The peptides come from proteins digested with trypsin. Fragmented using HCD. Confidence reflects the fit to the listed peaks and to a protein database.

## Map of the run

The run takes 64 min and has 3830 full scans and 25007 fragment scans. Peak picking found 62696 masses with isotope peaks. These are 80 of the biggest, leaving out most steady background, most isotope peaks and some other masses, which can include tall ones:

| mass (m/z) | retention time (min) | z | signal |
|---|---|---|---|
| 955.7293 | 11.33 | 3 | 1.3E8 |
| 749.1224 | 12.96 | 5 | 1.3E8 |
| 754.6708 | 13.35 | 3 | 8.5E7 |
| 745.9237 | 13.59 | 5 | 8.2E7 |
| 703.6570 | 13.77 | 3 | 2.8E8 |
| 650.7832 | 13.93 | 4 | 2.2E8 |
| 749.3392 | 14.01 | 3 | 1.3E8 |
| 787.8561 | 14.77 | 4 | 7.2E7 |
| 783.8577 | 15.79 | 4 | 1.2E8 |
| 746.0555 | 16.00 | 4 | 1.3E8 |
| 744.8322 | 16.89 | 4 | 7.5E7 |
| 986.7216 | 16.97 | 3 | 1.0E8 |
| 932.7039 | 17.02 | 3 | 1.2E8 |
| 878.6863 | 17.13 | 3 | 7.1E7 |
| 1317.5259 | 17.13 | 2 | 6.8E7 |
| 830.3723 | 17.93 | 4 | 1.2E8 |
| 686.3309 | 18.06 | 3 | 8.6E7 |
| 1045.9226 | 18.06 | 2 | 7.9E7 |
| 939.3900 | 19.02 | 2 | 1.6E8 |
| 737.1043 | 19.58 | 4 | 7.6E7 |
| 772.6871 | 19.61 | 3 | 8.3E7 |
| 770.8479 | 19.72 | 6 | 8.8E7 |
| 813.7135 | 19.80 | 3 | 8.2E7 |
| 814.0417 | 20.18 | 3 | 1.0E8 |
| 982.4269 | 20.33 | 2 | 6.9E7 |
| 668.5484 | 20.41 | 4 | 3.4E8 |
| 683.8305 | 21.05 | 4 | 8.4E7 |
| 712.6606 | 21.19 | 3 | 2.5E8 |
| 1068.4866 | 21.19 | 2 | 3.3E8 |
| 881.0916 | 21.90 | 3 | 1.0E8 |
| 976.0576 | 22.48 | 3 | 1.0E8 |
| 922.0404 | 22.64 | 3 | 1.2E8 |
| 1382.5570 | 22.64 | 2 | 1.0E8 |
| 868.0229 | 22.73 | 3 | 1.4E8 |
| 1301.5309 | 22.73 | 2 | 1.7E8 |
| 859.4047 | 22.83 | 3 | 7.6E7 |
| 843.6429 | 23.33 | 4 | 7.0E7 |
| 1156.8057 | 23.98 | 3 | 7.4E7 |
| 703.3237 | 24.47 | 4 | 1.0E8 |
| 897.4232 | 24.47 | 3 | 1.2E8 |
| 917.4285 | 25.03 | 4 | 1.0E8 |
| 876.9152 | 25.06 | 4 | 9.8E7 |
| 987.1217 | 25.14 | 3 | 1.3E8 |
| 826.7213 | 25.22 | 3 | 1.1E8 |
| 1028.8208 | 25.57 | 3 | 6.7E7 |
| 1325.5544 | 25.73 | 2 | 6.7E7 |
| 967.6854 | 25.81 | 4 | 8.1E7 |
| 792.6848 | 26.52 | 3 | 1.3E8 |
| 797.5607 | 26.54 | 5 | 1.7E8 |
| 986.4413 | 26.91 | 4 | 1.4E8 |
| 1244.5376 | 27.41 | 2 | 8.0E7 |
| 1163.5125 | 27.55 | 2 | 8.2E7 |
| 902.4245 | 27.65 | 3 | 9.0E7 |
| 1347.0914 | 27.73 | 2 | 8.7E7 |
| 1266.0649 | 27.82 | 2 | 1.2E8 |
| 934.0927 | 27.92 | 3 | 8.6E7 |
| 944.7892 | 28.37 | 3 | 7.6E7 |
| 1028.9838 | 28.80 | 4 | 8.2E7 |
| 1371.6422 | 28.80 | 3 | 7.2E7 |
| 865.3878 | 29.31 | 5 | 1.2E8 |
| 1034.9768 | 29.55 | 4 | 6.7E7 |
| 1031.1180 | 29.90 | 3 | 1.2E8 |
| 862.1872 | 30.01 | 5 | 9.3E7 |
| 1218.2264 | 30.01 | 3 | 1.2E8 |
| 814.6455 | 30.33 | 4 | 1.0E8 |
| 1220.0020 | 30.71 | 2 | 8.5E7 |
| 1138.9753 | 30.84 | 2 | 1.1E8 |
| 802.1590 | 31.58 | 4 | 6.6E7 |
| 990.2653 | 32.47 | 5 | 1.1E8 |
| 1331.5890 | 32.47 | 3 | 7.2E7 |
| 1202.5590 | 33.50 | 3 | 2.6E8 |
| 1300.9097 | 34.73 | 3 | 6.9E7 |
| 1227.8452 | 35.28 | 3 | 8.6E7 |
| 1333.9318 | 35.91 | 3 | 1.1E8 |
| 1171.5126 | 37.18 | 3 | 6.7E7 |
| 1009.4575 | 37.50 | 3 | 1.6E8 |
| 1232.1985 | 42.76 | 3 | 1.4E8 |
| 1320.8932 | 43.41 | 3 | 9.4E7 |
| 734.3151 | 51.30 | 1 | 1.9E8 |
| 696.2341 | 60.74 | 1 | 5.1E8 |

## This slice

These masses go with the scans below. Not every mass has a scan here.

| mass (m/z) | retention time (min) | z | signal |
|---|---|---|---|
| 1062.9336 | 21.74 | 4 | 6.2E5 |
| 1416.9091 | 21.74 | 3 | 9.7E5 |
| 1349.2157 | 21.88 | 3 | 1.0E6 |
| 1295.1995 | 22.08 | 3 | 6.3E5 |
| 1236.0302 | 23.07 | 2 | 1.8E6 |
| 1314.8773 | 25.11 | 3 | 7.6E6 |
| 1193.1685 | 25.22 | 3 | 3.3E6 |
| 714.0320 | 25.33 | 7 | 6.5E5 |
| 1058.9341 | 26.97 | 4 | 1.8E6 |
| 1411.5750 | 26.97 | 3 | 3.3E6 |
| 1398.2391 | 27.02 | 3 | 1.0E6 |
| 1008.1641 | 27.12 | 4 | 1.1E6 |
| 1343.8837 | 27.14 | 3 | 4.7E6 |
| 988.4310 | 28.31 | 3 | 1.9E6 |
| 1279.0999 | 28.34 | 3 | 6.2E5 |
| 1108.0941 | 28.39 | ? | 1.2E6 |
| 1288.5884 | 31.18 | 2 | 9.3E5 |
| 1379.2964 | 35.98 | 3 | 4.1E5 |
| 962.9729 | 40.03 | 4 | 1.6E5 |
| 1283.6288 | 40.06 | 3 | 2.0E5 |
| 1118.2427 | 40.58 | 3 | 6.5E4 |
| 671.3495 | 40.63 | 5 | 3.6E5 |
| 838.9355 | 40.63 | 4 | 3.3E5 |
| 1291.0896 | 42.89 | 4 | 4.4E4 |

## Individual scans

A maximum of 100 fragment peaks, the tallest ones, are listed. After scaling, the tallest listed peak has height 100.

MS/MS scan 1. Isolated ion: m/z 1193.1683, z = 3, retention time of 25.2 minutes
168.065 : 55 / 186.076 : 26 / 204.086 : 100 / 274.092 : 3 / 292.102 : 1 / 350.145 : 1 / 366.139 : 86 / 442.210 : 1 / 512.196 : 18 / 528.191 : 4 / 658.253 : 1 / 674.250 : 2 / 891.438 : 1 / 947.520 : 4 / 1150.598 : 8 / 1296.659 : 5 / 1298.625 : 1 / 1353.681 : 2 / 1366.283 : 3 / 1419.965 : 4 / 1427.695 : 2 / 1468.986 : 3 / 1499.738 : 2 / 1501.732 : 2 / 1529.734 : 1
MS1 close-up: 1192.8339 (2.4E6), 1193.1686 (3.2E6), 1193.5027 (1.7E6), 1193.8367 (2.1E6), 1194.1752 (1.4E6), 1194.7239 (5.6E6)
What it could be: none found

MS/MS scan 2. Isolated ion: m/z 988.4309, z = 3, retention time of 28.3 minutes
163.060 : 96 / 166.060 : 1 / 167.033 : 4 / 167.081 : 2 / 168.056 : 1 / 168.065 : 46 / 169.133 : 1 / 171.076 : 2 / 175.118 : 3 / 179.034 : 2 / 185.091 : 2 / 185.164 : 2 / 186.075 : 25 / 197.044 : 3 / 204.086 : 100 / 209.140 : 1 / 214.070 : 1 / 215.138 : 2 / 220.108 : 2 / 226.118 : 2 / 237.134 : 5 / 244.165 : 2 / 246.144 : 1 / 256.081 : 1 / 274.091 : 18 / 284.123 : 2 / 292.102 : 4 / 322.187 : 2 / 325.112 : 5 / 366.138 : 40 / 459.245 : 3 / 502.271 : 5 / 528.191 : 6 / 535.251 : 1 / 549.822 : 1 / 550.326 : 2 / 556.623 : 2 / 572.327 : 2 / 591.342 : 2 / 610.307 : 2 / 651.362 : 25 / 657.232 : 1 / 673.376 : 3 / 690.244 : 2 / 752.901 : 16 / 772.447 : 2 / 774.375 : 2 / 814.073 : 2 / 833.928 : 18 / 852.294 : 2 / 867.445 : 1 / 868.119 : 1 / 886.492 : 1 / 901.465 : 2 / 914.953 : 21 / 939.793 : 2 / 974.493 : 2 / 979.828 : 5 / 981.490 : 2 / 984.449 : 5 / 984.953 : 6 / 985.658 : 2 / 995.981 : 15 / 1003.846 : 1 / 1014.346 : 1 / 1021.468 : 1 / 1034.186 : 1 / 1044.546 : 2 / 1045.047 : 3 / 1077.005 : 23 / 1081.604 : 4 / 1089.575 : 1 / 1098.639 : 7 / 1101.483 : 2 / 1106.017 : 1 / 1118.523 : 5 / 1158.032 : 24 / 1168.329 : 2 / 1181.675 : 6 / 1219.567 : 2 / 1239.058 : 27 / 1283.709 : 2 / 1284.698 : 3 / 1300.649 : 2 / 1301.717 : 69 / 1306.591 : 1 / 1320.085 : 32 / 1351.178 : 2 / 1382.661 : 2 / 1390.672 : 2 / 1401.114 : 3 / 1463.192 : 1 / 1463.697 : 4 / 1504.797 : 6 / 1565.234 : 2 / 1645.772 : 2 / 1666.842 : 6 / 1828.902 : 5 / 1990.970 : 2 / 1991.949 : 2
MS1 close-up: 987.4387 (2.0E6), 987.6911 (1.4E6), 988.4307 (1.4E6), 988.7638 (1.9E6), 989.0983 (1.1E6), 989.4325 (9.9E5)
What it could be:
  LVNVTIHFR carrying about 1865 Da of N-glycan of unsettled composition (probable)
Marked peaks: y(1) 175.118, y(2) 322.187, y(3) 459.245, y(4) 572.327, y(5) 673.376, y(6) 772.447, y(7) 886.492, a(2) 185.164, HexNAc-2H2O 168.065, HexNAc-H2O 186.075, HexNAc 204.086, HexHexNAc 366.138, Y2(3+) 502.271, Hex2HexNAc 528.191, Y0(2+) 549.822, Y4(3+) 610.307, Y1(2+) 651.362, Y2(2+) 752.901, Y3(2+) 833.928, Y4(2+) 914.953, Y5(2+) 995.981, Y0 1098.639, Y1 1301.717, Y2 1504.797, Y3 1666.842, Y4 1828.902, Y5 1990.970, internal-TI 215.138, Y0(2+)+i 550.326

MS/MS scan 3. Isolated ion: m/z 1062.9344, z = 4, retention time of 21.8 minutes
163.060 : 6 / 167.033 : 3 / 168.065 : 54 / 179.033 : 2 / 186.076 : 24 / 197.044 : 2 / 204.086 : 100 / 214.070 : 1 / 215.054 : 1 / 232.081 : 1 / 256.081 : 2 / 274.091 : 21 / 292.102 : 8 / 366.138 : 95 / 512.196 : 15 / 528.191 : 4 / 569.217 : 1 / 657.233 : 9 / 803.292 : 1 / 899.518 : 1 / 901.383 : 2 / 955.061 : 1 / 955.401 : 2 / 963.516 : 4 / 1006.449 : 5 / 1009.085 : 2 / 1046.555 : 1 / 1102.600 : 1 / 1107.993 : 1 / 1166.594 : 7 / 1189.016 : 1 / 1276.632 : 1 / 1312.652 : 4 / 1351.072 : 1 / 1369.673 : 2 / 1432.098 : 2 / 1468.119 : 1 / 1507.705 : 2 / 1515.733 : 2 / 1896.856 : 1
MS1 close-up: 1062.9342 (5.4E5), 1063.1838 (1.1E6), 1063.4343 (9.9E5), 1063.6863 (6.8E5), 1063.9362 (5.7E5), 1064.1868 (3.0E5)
What it could be: not identified

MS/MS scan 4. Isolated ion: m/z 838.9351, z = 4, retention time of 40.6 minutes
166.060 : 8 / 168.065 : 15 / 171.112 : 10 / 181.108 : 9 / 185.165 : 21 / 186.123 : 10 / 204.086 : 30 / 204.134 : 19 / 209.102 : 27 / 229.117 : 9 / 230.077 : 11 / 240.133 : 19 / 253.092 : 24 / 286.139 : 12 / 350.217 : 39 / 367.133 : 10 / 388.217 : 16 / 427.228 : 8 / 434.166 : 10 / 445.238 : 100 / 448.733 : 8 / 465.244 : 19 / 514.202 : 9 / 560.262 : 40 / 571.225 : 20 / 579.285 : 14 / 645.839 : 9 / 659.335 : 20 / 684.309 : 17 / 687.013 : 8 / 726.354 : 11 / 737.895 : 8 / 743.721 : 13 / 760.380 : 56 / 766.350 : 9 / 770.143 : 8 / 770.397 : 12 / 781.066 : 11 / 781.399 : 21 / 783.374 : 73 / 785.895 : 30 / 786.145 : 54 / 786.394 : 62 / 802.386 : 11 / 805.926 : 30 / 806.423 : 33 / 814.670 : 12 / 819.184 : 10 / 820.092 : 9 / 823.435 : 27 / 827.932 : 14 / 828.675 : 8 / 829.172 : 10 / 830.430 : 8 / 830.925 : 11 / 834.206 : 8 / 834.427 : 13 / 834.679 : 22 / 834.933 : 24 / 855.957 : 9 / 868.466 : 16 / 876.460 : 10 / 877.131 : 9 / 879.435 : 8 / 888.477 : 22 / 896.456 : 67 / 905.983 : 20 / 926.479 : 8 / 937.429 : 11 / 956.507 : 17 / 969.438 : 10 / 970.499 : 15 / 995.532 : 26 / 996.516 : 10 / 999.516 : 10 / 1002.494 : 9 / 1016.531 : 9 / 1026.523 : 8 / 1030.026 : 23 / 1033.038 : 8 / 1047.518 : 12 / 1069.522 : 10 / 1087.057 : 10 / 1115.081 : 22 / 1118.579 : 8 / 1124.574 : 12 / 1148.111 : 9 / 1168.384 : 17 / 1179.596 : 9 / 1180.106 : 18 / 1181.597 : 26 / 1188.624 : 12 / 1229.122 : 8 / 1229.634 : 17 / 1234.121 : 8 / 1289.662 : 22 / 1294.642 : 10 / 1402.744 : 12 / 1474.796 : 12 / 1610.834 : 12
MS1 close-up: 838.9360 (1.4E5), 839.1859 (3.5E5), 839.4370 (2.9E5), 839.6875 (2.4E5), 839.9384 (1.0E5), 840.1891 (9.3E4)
What it could be:
  VIHDNFGIVEGLM[Oxidation]TTVHAITATQKTVDGPSGK (confident)
Marked peaks: y(2) 204.134, y(4) 388.217, y(5) 445.238, y(6) 560.262, y(7) 659.335, y(8) 760.380, y(9) 888.477, y(10) 1016.531, y(12) 1188.624, y(13) 1289.662, y(14) 1402.744, y(16) 1610.834, y(16)(2+) 805.926, y(18)(2+) 905.983, y(19)(2+) 956.507, y(20)(2+) 1030.026, y(20)(3+) 687.013, y(22)(2+) 1115.081, y(22)(3+) 743.721, y(23)(2+) 1179.596, y(24)(2+) 1229.122, y(26)(3+) 876.460, y(30)(3+) 1047.518, y(30)(4+) 785.895, b(3) 350.217, b(4) 465.244, b(5) 579.285, b(6) 726.354, b(7) 783.374, b(8) 896.456, b(8)(2+) 448.733, b(9) 995.532, b(10) 1124.574, b(11) 1181.597, b(21)(2+) 1118.579, b(31)(3+) 1069.522, y(2)-18 186.123, y(5)-18 427.228, y(10)-17 999.516, b(7)-17 766.350, b(8)-17 879.435, a(2) 185.165, a(8) 868.466, precursor-18(4+) 834.427, precursor-17(4+) 834.679, internal-GI 171.112, internal-HA-28 181.108, internal-HA 209.102, internal-VE 229.117, internal-DN 230.077, internal-HD 253.092, internal-VEG 286.139, internal-HDN 367.133, internal-DNFG 434.166, internal-HDNF 514.202, y(30)(4+)+i 786.145, y(30)(4+)+2i 786.394, y(16)(2+)+i 806.423, precursor-17(4+)+i 834.933, y(23)(2+)+i 1180.106

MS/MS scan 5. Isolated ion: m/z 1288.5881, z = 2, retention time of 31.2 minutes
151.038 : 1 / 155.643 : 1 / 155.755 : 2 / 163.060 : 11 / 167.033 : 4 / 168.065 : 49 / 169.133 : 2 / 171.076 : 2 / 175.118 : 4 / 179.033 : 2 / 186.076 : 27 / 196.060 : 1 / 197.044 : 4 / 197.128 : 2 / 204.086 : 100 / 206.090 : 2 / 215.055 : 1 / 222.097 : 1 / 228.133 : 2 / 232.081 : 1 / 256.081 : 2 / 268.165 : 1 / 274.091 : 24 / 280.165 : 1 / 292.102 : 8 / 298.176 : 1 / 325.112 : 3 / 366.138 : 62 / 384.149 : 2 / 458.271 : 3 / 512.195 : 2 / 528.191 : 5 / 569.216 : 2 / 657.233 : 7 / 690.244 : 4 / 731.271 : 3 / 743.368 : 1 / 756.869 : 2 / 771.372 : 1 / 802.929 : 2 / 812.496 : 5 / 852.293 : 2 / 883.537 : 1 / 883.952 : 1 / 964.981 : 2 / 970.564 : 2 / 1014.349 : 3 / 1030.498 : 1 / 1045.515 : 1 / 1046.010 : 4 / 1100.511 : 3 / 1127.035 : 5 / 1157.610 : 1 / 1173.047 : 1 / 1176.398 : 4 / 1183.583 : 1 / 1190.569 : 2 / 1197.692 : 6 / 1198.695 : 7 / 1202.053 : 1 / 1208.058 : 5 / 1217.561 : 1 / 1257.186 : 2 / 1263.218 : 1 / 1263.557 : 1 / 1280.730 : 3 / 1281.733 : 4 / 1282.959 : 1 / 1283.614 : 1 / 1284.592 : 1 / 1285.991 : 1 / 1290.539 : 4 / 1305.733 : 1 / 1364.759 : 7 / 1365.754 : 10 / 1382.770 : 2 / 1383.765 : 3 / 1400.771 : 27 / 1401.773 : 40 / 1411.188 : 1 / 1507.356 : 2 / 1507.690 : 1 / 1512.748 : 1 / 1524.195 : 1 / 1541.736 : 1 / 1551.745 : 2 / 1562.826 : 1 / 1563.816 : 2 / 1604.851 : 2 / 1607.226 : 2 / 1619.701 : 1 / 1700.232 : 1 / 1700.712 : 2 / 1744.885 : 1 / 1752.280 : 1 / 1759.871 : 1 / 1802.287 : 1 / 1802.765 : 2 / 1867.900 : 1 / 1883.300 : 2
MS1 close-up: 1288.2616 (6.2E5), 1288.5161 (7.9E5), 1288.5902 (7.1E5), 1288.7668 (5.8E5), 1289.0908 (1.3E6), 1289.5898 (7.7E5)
What it could be:
  NLSAPVTLNLR, glycosylated (about 1378 Da of glycan, composition uncertain) (probable)
Marked peaks: y(1) 175.118, y(7) 812.496, y(8) 883.537, y(9) 970.564, b(2) 228.133, HexNAc-2H2O 168.065, HexNAc-H2O 186.076, HexNAc 204.086, HexHexNAc 366.138, Hex2HexNAc 528.191, Y5(2+) 1045.515, Y0 1197.692, Y1 1400.771, internal-PV-28 169.133, internal-PV 197.128, internal-APV 268.165, internal-PVT-18 280.165, internal-PVT 298.176, Y0+i 1198.695, Y1+i 1401.773

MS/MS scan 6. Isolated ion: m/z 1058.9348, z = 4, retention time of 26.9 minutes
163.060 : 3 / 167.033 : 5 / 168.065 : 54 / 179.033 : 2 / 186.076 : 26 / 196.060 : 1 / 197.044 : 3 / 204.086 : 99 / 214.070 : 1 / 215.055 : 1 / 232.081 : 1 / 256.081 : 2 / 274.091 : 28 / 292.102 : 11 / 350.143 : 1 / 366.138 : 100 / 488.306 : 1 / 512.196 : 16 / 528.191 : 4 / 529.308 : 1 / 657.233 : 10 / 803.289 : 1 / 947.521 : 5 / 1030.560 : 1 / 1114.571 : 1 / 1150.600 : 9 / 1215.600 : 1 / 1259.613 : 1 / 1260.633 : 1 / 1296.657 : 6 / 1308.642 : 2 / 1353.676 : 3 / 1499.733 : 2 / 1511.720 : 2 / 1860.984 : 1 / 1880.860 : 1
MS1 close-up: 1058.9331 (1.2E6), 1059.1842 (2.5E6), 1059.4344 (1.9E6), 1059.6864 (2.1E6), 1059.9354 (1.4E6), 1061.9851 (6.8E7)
What it could be: unassigned

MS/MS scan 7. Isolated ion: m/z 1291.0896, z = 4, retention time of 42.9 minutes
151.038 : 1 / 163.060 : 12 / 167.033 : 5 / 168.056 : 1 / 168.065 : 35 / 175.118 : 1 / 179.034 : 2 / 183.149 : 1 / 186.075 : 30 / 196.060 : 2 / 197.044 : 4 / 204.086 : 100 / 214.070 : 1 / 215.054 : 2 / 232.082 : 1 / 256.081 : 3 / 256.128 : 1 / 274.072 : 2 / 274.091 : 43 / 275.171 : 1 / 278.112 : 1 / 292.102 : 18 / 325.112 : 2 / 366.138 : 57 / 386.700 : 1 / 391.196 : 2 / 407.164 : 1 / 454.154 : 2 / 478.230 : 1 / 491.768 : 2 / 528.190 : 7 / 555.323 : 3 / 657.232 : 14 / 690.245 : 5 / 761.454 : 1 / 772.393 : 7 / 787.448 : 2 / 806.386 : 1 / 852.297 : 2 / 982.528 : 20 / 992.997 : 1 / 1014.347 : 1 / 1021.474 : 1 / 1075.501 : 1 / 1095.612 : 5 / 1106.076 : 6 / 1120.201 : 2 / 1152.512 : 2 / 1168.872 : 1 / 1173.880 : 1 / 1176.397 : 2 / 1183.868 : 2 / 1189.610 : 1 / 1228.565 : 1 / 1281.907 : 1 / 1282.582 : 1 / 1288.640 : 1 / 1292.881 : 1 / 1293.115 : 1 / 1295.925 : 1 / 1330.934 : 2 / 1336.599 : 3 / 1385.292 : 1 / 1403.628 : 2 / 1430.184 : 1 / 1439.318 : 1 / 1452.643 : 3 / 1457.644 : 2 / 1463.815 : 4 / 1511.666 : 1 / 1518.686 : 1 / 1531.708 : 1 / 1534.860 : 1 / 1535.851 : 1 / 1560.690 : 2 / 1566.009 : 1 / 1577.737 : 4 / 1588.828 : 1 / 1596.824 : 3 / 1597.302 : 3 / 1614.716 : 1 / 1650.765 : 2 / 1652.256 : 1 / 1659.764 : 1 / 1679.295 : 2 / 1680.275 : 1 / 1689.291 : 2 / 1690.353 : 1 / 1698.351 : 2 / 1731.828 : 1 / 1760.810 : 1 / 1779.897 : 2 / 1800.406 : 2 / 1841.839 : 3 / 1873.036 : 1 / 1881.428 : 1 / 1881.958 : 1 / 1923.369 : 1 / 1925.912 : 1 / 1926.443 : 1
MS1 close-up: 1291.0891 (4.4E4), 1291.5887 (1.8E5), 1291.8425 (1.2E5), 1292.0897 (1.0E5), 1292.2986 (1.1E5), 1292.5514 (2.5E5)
What it could be: none found

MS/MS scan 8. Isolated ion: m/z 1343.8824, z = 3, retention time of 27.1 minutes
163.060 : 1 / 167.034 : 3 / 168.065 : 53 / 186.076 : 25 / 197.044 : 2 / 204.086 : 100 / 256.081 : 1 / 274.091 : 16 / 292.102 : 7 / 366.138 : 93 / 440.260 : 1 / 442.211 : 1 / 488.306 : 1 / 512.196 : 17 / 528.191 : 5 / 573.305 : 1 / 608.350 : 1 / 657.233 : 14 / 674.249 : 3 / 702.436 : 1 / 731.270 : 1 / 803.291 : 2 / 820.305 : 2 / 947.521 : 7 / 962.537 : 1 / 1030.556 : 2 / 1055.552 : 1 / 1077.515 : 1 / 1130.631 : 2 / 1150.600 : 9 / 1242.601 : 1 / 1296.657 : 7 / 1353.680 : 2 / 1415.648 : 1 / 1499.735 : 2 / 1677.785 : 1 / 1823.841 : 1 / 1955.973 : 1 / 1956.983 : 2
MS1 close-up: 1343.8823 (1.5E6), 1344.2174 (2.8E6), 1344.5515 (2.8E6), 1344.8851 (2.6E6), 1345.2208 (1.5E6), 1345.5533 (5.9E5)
What it could be:
  N[Glycan:HexNAc6Hex7Fuc1NeuAc2]MTLLVEK picked at isotope +1 (probable)
Marked peaks: y(4) 488.306, y(6) 702.436, b(5) 573.305, b(4)-18 442.211, HexNAc-2H2O 168.065, HexNAc-H2O 186.076, HexNAc 204.086, NeuAc-H2O 274.091, NeuAc 292.102, HexHexNAc 366.138, HexHexNAcFuc 512.196, Hex2HexNAc 528.191, HexHexNAcNeuAc 657.233, Y0 947.521, Y1 1150.600, Y1+Fuc 1296.657, Y2 1353.680, Y2+Fuc 1499.735, Y4 1677.785

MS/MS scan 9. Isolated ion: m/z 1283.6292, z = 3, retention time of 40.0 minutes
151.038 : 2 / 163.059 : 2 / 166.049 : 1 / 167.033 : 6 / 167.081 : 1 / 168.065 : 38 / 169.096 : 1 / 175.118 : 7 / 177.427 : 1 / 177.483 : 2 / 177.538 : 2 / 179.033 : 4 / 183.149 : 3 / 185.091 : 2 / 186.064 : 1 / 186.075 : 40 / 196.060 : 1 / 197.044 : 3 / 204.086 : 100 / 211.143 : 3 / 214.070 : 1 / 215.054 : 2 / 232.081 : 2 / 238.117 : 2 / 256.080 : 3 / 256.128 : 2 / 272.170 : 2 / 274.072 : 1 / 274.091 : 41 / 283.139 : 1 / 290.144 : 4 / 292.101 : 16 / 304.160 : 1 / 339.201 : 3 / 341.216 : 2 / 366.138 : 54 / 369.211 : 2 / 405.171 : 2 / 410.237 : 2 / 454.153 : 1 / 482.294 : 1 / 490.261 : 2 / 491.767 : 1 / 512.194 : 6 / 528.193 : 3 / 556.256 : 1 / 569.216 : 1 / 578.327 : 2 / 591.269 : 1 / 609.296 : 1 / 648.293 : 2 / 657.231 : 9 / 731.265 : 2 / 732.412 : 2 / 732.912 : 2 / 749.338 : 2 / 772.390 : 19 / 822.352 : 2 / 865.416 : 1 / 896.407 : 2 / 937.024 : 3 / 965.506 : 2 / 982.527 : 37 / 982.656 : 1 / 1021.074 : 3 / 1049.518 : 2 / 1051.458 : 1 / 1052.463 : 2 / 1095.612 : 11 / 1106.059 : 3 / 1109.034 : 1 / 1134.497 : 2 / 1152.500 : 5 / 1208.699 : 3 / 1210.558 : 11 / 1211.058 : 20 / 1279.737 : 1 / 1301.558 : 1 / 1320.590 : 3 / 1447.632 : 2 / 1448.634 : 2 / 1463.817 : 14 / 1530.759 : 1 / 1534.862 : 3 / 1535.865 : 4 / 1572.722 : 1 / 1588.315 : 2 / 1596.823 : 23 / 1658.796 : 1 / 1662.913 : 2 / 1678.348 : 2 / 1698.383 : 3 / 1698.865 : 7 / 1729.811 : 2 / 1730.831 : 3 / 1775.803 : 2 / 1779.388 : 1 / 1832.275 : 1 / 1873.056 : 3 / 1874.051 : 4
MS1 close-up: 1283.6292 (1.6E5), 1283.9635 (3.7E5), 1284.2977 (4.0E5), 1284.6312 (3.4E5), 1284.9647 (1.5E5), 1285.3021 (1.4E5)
What it could be:
  IEETTM[Oxidation]TTQTPAPIQAPSAILPLPGQSVER + O-linked sugar of composition HexNAc1Hex1NeuAc1 (+656.228 Da) (site open) (probable)
Marked peaks: y(1) 175.118, y(2) 304.160, y(4) 490.261, y(7) 772.390, y(9) 982.527, y(9)(2+) 491.767, y(10) 1095.612, y(11) 1208.699, y(12) 1279.737, y(14) 1463.817, y(14)(2+) 732.412, y(15) 1534.862, y(16) 1662.913, y(18) 1873.056, y(18)(2+) 937.024, y(20)(2+) 1021.074, b(7) 822.352, b(9) 1051.458, b(10) 1152.500, b(12) 1320.590, b(15) 1658.796, b(16) 1729.811, y(9)-17 965.506, b(5)-18 556.256, b(10)-18 1134.497, HexNAc-2H2O 168.065, HexNAc-H2O 186.075, HexNAc 204.086, NeuAc-H2O 274.091, NeuAc 292.101, HexHexNAc 366.138, HexHexNAcNeuAc 657.231, Y0(2+) 1596.823, Y1(2+) 1698.383, internal-PS-18 167.081, internal-PA 169.096, internal-PI-28 183.149, internal-PS 185.091, internal-PI 211.143, internal-APS-18 238.117, internal-APS 256.128, internal-PGQ 283.139, internal-PIQ 339.201, internal-PSAI 369.211, internal-APIQ 410.237, internal-PSAIL 482.294, internal-PAPIQA 578.327, y(14)(2+)+i 732.912, y(15)+i 1535.865, y(18)+i 1874.051

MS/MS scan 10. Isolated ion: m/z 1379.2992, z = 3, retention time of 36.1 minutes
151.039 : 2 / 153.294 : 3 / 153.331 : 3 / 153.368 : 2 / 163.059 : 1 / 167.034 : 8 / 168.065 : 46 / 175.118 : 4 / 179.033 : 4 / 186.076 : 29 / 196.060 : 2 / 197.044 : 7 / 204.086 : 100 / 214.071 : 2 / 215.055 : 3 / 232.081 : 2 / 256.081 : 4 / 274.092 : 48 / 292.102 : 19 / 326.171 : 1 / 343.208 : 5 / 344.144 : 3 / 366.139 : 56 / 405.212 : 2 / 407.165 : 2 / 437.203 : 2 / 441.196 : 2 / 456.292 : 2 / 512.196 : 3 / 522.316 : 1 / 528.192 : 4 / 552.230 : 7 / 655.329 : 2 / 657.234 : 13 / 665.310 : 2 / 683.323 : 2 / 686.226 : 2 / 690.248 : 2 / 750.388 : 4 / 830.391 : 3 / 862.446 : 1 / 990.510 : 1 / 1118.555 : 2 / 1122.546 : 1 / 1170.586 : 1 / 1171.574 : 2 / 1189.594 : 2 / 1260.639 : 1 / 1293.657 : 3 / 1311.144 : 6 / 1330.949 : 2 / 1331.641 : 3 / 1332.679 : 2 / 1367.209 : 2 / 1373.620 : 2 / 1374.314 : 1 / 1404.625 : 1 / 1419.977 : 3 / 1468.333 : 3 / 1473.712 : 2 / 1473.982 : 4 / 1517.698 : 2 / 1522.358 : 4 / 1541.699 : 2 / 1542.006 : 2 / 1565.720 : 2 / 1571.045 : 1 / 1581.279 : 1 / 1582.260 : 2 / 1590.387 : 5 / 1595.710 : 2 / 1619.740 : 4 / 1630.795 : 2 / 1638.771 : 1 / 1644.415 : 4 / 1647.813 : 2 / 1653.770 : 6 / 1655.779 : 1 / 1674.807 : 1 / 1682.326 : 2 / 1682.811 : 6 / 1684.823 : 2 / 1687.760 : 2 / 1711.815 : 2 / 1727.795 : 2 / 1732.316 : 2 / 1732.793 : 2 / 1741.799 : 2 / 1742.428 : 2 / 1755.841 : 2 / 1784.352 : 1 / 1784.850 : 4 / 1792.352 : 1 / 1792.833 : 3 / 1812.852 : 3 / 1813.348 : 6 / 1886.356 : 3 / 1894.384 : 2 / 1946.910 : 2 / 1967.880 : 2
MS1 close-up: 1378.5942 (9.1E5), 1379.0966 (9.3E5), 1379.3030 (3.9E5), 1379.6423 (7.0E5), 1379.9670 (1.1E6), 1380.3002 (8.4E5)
What it could be:
  EPLDDLFPNDEDDPGQGIQQQHSSAAAAAQQGGYEIPAR (probable)
Marked peaks: y(1) 175.118, y(3) 343.208, y(4) 456.292, y(8) 862.446, y(9) 990.510, y(10) 1118.555, y(11) 1189.594, y(12) 1260.639, y(17) 1647.813, y(18) 1784.850, y(26)(2+) 1311.144, y(32)(2+) 1653.770, b(6) 683.323, b(7) 830.391, y(11)-18 1171.574, y(17)-17 1630.795, b(4)-18 437.203, b(5)-18 552.230, b(6)-18 665.310, a(6) 655.329, precursor-17(3+) 1373.620

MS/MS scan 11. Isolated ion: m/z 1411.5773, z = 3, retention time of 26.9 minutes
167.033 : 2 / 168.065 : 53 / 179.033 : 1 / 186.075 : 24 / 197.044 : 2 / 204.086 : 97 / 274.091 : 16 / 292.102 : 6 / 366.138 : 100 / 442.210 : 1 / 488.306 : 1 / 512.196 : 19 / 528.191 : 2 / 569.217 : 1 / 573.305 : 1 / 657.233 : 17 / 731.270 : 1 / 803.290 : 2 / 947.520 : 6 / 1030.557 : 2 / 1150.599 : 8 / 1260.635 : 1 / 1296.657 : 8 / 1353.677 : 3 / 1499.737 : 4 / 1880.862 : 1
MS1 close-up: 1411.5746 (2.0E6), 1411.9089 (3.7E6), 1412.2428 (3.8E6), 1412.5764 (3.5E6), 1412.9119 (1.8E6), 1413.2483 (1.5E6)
What it could be:
  N[Glycan:HexNAc7Hex7Fuc1NeuAc2]MTLLVEK picked at isotope +1 (probable)
Marked peaks: y(4) 488.306, b(5) 573.305, b(4)-18 442.210, HexNAc-2H2O 168.065, HexNAc-H2O 186.075, HexNAc 204.086, NeuAc-H2O 274.091, NeuAc 292.102, HexHexNAc 366.138, HexHexNAcFuc 512.196, Hex2HexNAc 528.191, HexHexNAcNeuAc 657.233, Y0 947.520, Y1 1150.599, Y1+Fuc 1296.657, Y2 1353.677, Y2+Fuc 1499.737

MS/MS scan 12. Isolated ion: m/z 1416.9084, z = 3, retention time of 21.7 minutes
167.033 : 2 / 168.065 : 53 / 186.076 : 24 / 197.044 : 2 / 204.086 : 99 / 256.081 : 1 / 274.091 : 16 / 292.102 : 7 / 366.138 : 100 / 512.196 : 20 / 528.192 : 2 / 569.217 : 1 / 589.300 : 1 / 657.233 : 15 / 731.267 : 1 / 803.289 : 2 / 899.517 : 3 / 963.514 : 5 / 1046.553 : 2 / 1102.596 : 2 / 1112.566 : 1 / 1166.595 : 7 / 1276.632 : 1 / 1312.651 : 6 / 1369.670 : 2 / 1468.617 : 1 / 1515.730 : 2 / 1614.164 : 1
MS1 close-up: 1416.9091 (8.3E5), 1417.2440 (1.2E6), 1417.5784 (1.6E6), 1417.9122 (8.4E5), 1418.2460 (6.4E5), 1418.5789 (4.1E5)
What it could be: unassigned

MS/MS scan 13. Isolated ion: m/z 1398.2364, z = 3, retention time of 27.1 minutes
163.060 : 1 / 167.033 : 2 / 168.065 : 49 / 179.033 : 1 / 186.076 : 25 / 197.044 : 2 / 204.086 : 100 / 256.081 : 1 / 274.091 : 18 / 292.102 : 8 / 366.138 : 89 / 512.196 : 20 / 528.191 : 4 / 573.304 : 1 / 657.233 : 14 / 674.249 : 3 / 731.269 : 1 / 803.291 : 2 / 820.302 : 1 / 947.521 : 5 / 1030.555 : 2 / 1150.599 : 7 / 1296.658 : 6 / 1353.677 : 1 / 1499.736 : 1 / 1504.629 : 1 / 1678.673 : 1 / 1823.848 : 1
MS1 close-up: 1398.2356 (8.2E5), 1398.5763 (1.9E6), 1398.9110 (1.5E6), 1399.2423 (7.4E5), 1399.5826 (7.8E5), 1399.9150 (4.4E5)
What it could be: unknown

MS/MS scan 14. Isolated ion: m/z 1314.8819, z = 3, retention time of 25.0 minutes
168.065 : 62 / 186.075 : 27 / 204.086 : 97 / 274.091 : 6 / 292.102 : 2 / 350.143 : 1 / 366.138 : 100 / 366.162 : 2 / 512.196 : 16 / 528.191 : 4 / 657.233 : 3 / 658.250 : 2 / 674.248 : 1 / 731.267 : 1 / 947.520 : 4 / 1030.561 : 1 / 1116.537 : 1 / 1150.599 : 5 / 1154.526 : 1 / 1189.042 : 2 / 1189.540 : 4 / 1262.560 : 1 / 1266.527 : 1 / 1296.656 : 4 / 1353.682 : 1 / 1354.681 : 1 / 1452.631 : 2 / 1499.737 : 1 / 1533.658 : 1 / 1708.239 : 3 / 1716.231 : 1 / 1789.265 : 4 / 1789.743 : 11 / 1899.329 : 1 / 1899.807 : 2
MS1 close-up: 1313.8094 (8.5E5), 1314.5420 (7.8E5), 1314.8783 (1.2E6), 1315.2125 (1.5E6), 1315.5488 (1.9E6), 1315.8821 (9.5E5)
What it could be: none found

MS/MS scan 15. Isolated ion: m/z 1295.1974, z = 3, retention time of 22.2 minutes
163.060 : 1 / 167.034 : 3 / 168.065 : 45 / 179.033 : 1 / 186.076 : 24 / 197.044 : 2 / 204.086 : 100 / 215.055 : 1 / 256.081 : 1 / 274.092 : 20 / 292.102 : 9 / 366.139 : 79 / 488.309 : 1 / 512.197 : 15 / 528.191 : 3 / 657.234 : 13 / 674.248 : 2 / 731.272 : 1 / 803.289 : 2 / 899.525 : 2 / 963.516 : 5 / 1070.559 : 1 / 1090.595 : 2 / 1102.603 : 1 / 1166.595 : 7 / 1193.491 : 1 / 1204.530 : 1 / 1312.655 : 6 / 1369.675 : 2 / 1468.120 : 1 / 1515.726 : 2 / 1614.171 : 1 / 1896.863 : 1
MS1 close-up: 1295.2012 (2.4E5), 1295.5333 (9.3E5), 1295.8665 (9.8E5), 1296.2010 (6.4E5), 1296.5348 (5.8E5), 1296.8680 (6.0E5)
What it could be: no peptide assigned

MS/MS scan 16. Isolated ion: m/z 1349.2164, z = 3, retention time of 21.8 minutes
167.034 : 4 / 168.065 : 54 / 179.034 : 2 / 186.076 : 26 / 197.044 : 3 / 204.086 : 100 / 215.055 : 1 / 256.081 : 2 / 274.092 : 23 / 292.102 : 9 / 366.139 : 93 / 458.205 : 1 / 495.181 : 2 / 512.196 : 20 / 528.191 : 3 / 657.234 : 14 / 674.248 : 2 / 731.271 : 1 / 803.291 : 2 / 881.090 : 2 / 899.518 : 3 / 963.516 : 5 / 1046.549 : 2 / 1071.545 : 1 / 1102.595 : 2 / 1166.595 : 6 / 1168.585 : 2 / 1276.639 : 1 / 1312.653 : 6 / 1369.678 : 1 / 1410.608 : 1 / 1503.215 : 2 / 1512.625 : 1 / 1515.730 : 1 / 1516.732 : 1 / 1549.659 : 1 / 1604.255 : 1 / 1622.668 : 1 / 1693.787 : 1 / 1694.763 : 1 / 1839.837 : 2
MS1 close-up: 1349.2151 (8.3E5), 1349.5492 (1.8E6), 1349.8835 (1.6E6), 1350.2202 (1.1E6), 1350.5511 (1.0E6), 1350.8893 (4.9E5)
What it could be: no reliable match

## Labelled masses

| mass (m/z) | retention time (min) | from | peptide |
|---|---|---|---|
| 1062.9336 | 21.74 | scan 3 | unknown |
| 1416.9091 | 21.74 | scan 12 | unknown |
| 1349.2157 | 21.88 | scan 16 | unknown |
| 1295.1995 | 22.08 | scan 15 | unknown |
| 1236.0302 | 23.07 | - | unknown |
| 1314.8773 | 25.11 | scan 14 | unknown |
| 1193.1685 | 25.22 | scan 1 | unknown |
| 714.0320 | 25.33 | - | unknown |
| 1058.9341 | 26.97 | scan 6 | unknown |
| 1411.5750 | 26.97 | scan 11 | N[Glycan:HexNAc7Hex7Fuc1NeuAc2]MTLLVEK picked at isotope +1 |
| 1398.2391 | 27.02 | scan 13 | unknown |
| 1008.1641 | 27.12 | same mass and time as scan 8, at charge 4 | N[Glycan:HexNAc6Hex7Fuc1NeuAc2]MTLLVEK picked at isotope +1 |
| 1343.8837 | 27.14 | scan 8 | N[Glycan:HexNAc6Hex7Fuc1NeuAc2]MTLLVEK picked at isotope +1 |
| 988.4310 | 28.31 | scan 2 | LVNVTIHFR carrying about 1865 Da of N-glycan of unsettled composition |
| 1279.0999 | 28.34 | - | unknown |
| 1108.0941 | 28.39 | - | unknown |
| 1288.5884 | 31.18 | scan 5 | NLSAPVTLNLR with an N-glycan of about 1378 Da, composition not settled |
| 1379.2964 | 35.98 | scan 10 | EPLDDLFPNDEDDPGQGIQQQHSSAAAAAQQGGYEIPAR |
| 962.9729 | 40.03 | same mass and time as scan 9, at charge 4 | IEETTM[Oxidation]TTQTPAPIQAPSAILPLPGQSVER and O-linked sugar of composition HexNAc1Hex1NeuAc1 (+656.228 Da), position not fixed by the fragments |
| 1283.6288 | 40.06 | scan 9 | IEETTM[Oxidation]TTQTPAPIQAPSAILPLPGQSVER with O-linked sugar of composition HexNAc1Hex1NeuAc1 (+656.228 Da); the site is not settled |
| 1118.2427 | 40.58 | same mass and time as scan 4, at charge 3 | VIHDNFGIVEGLM[Oxidation]TTVHAITATQKTVDGPSGK |
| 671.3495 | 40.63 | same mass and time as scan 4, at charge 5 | VIHDNFGIVEGLM[Oxidation]TTVHAITATQKTVDGPSGK |
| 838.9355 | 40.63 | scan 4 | VIHDNFGIVEGLM[Oxidation]TTVHAITATQKTVDGPSGK |
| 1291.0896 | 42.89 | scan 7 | unknown |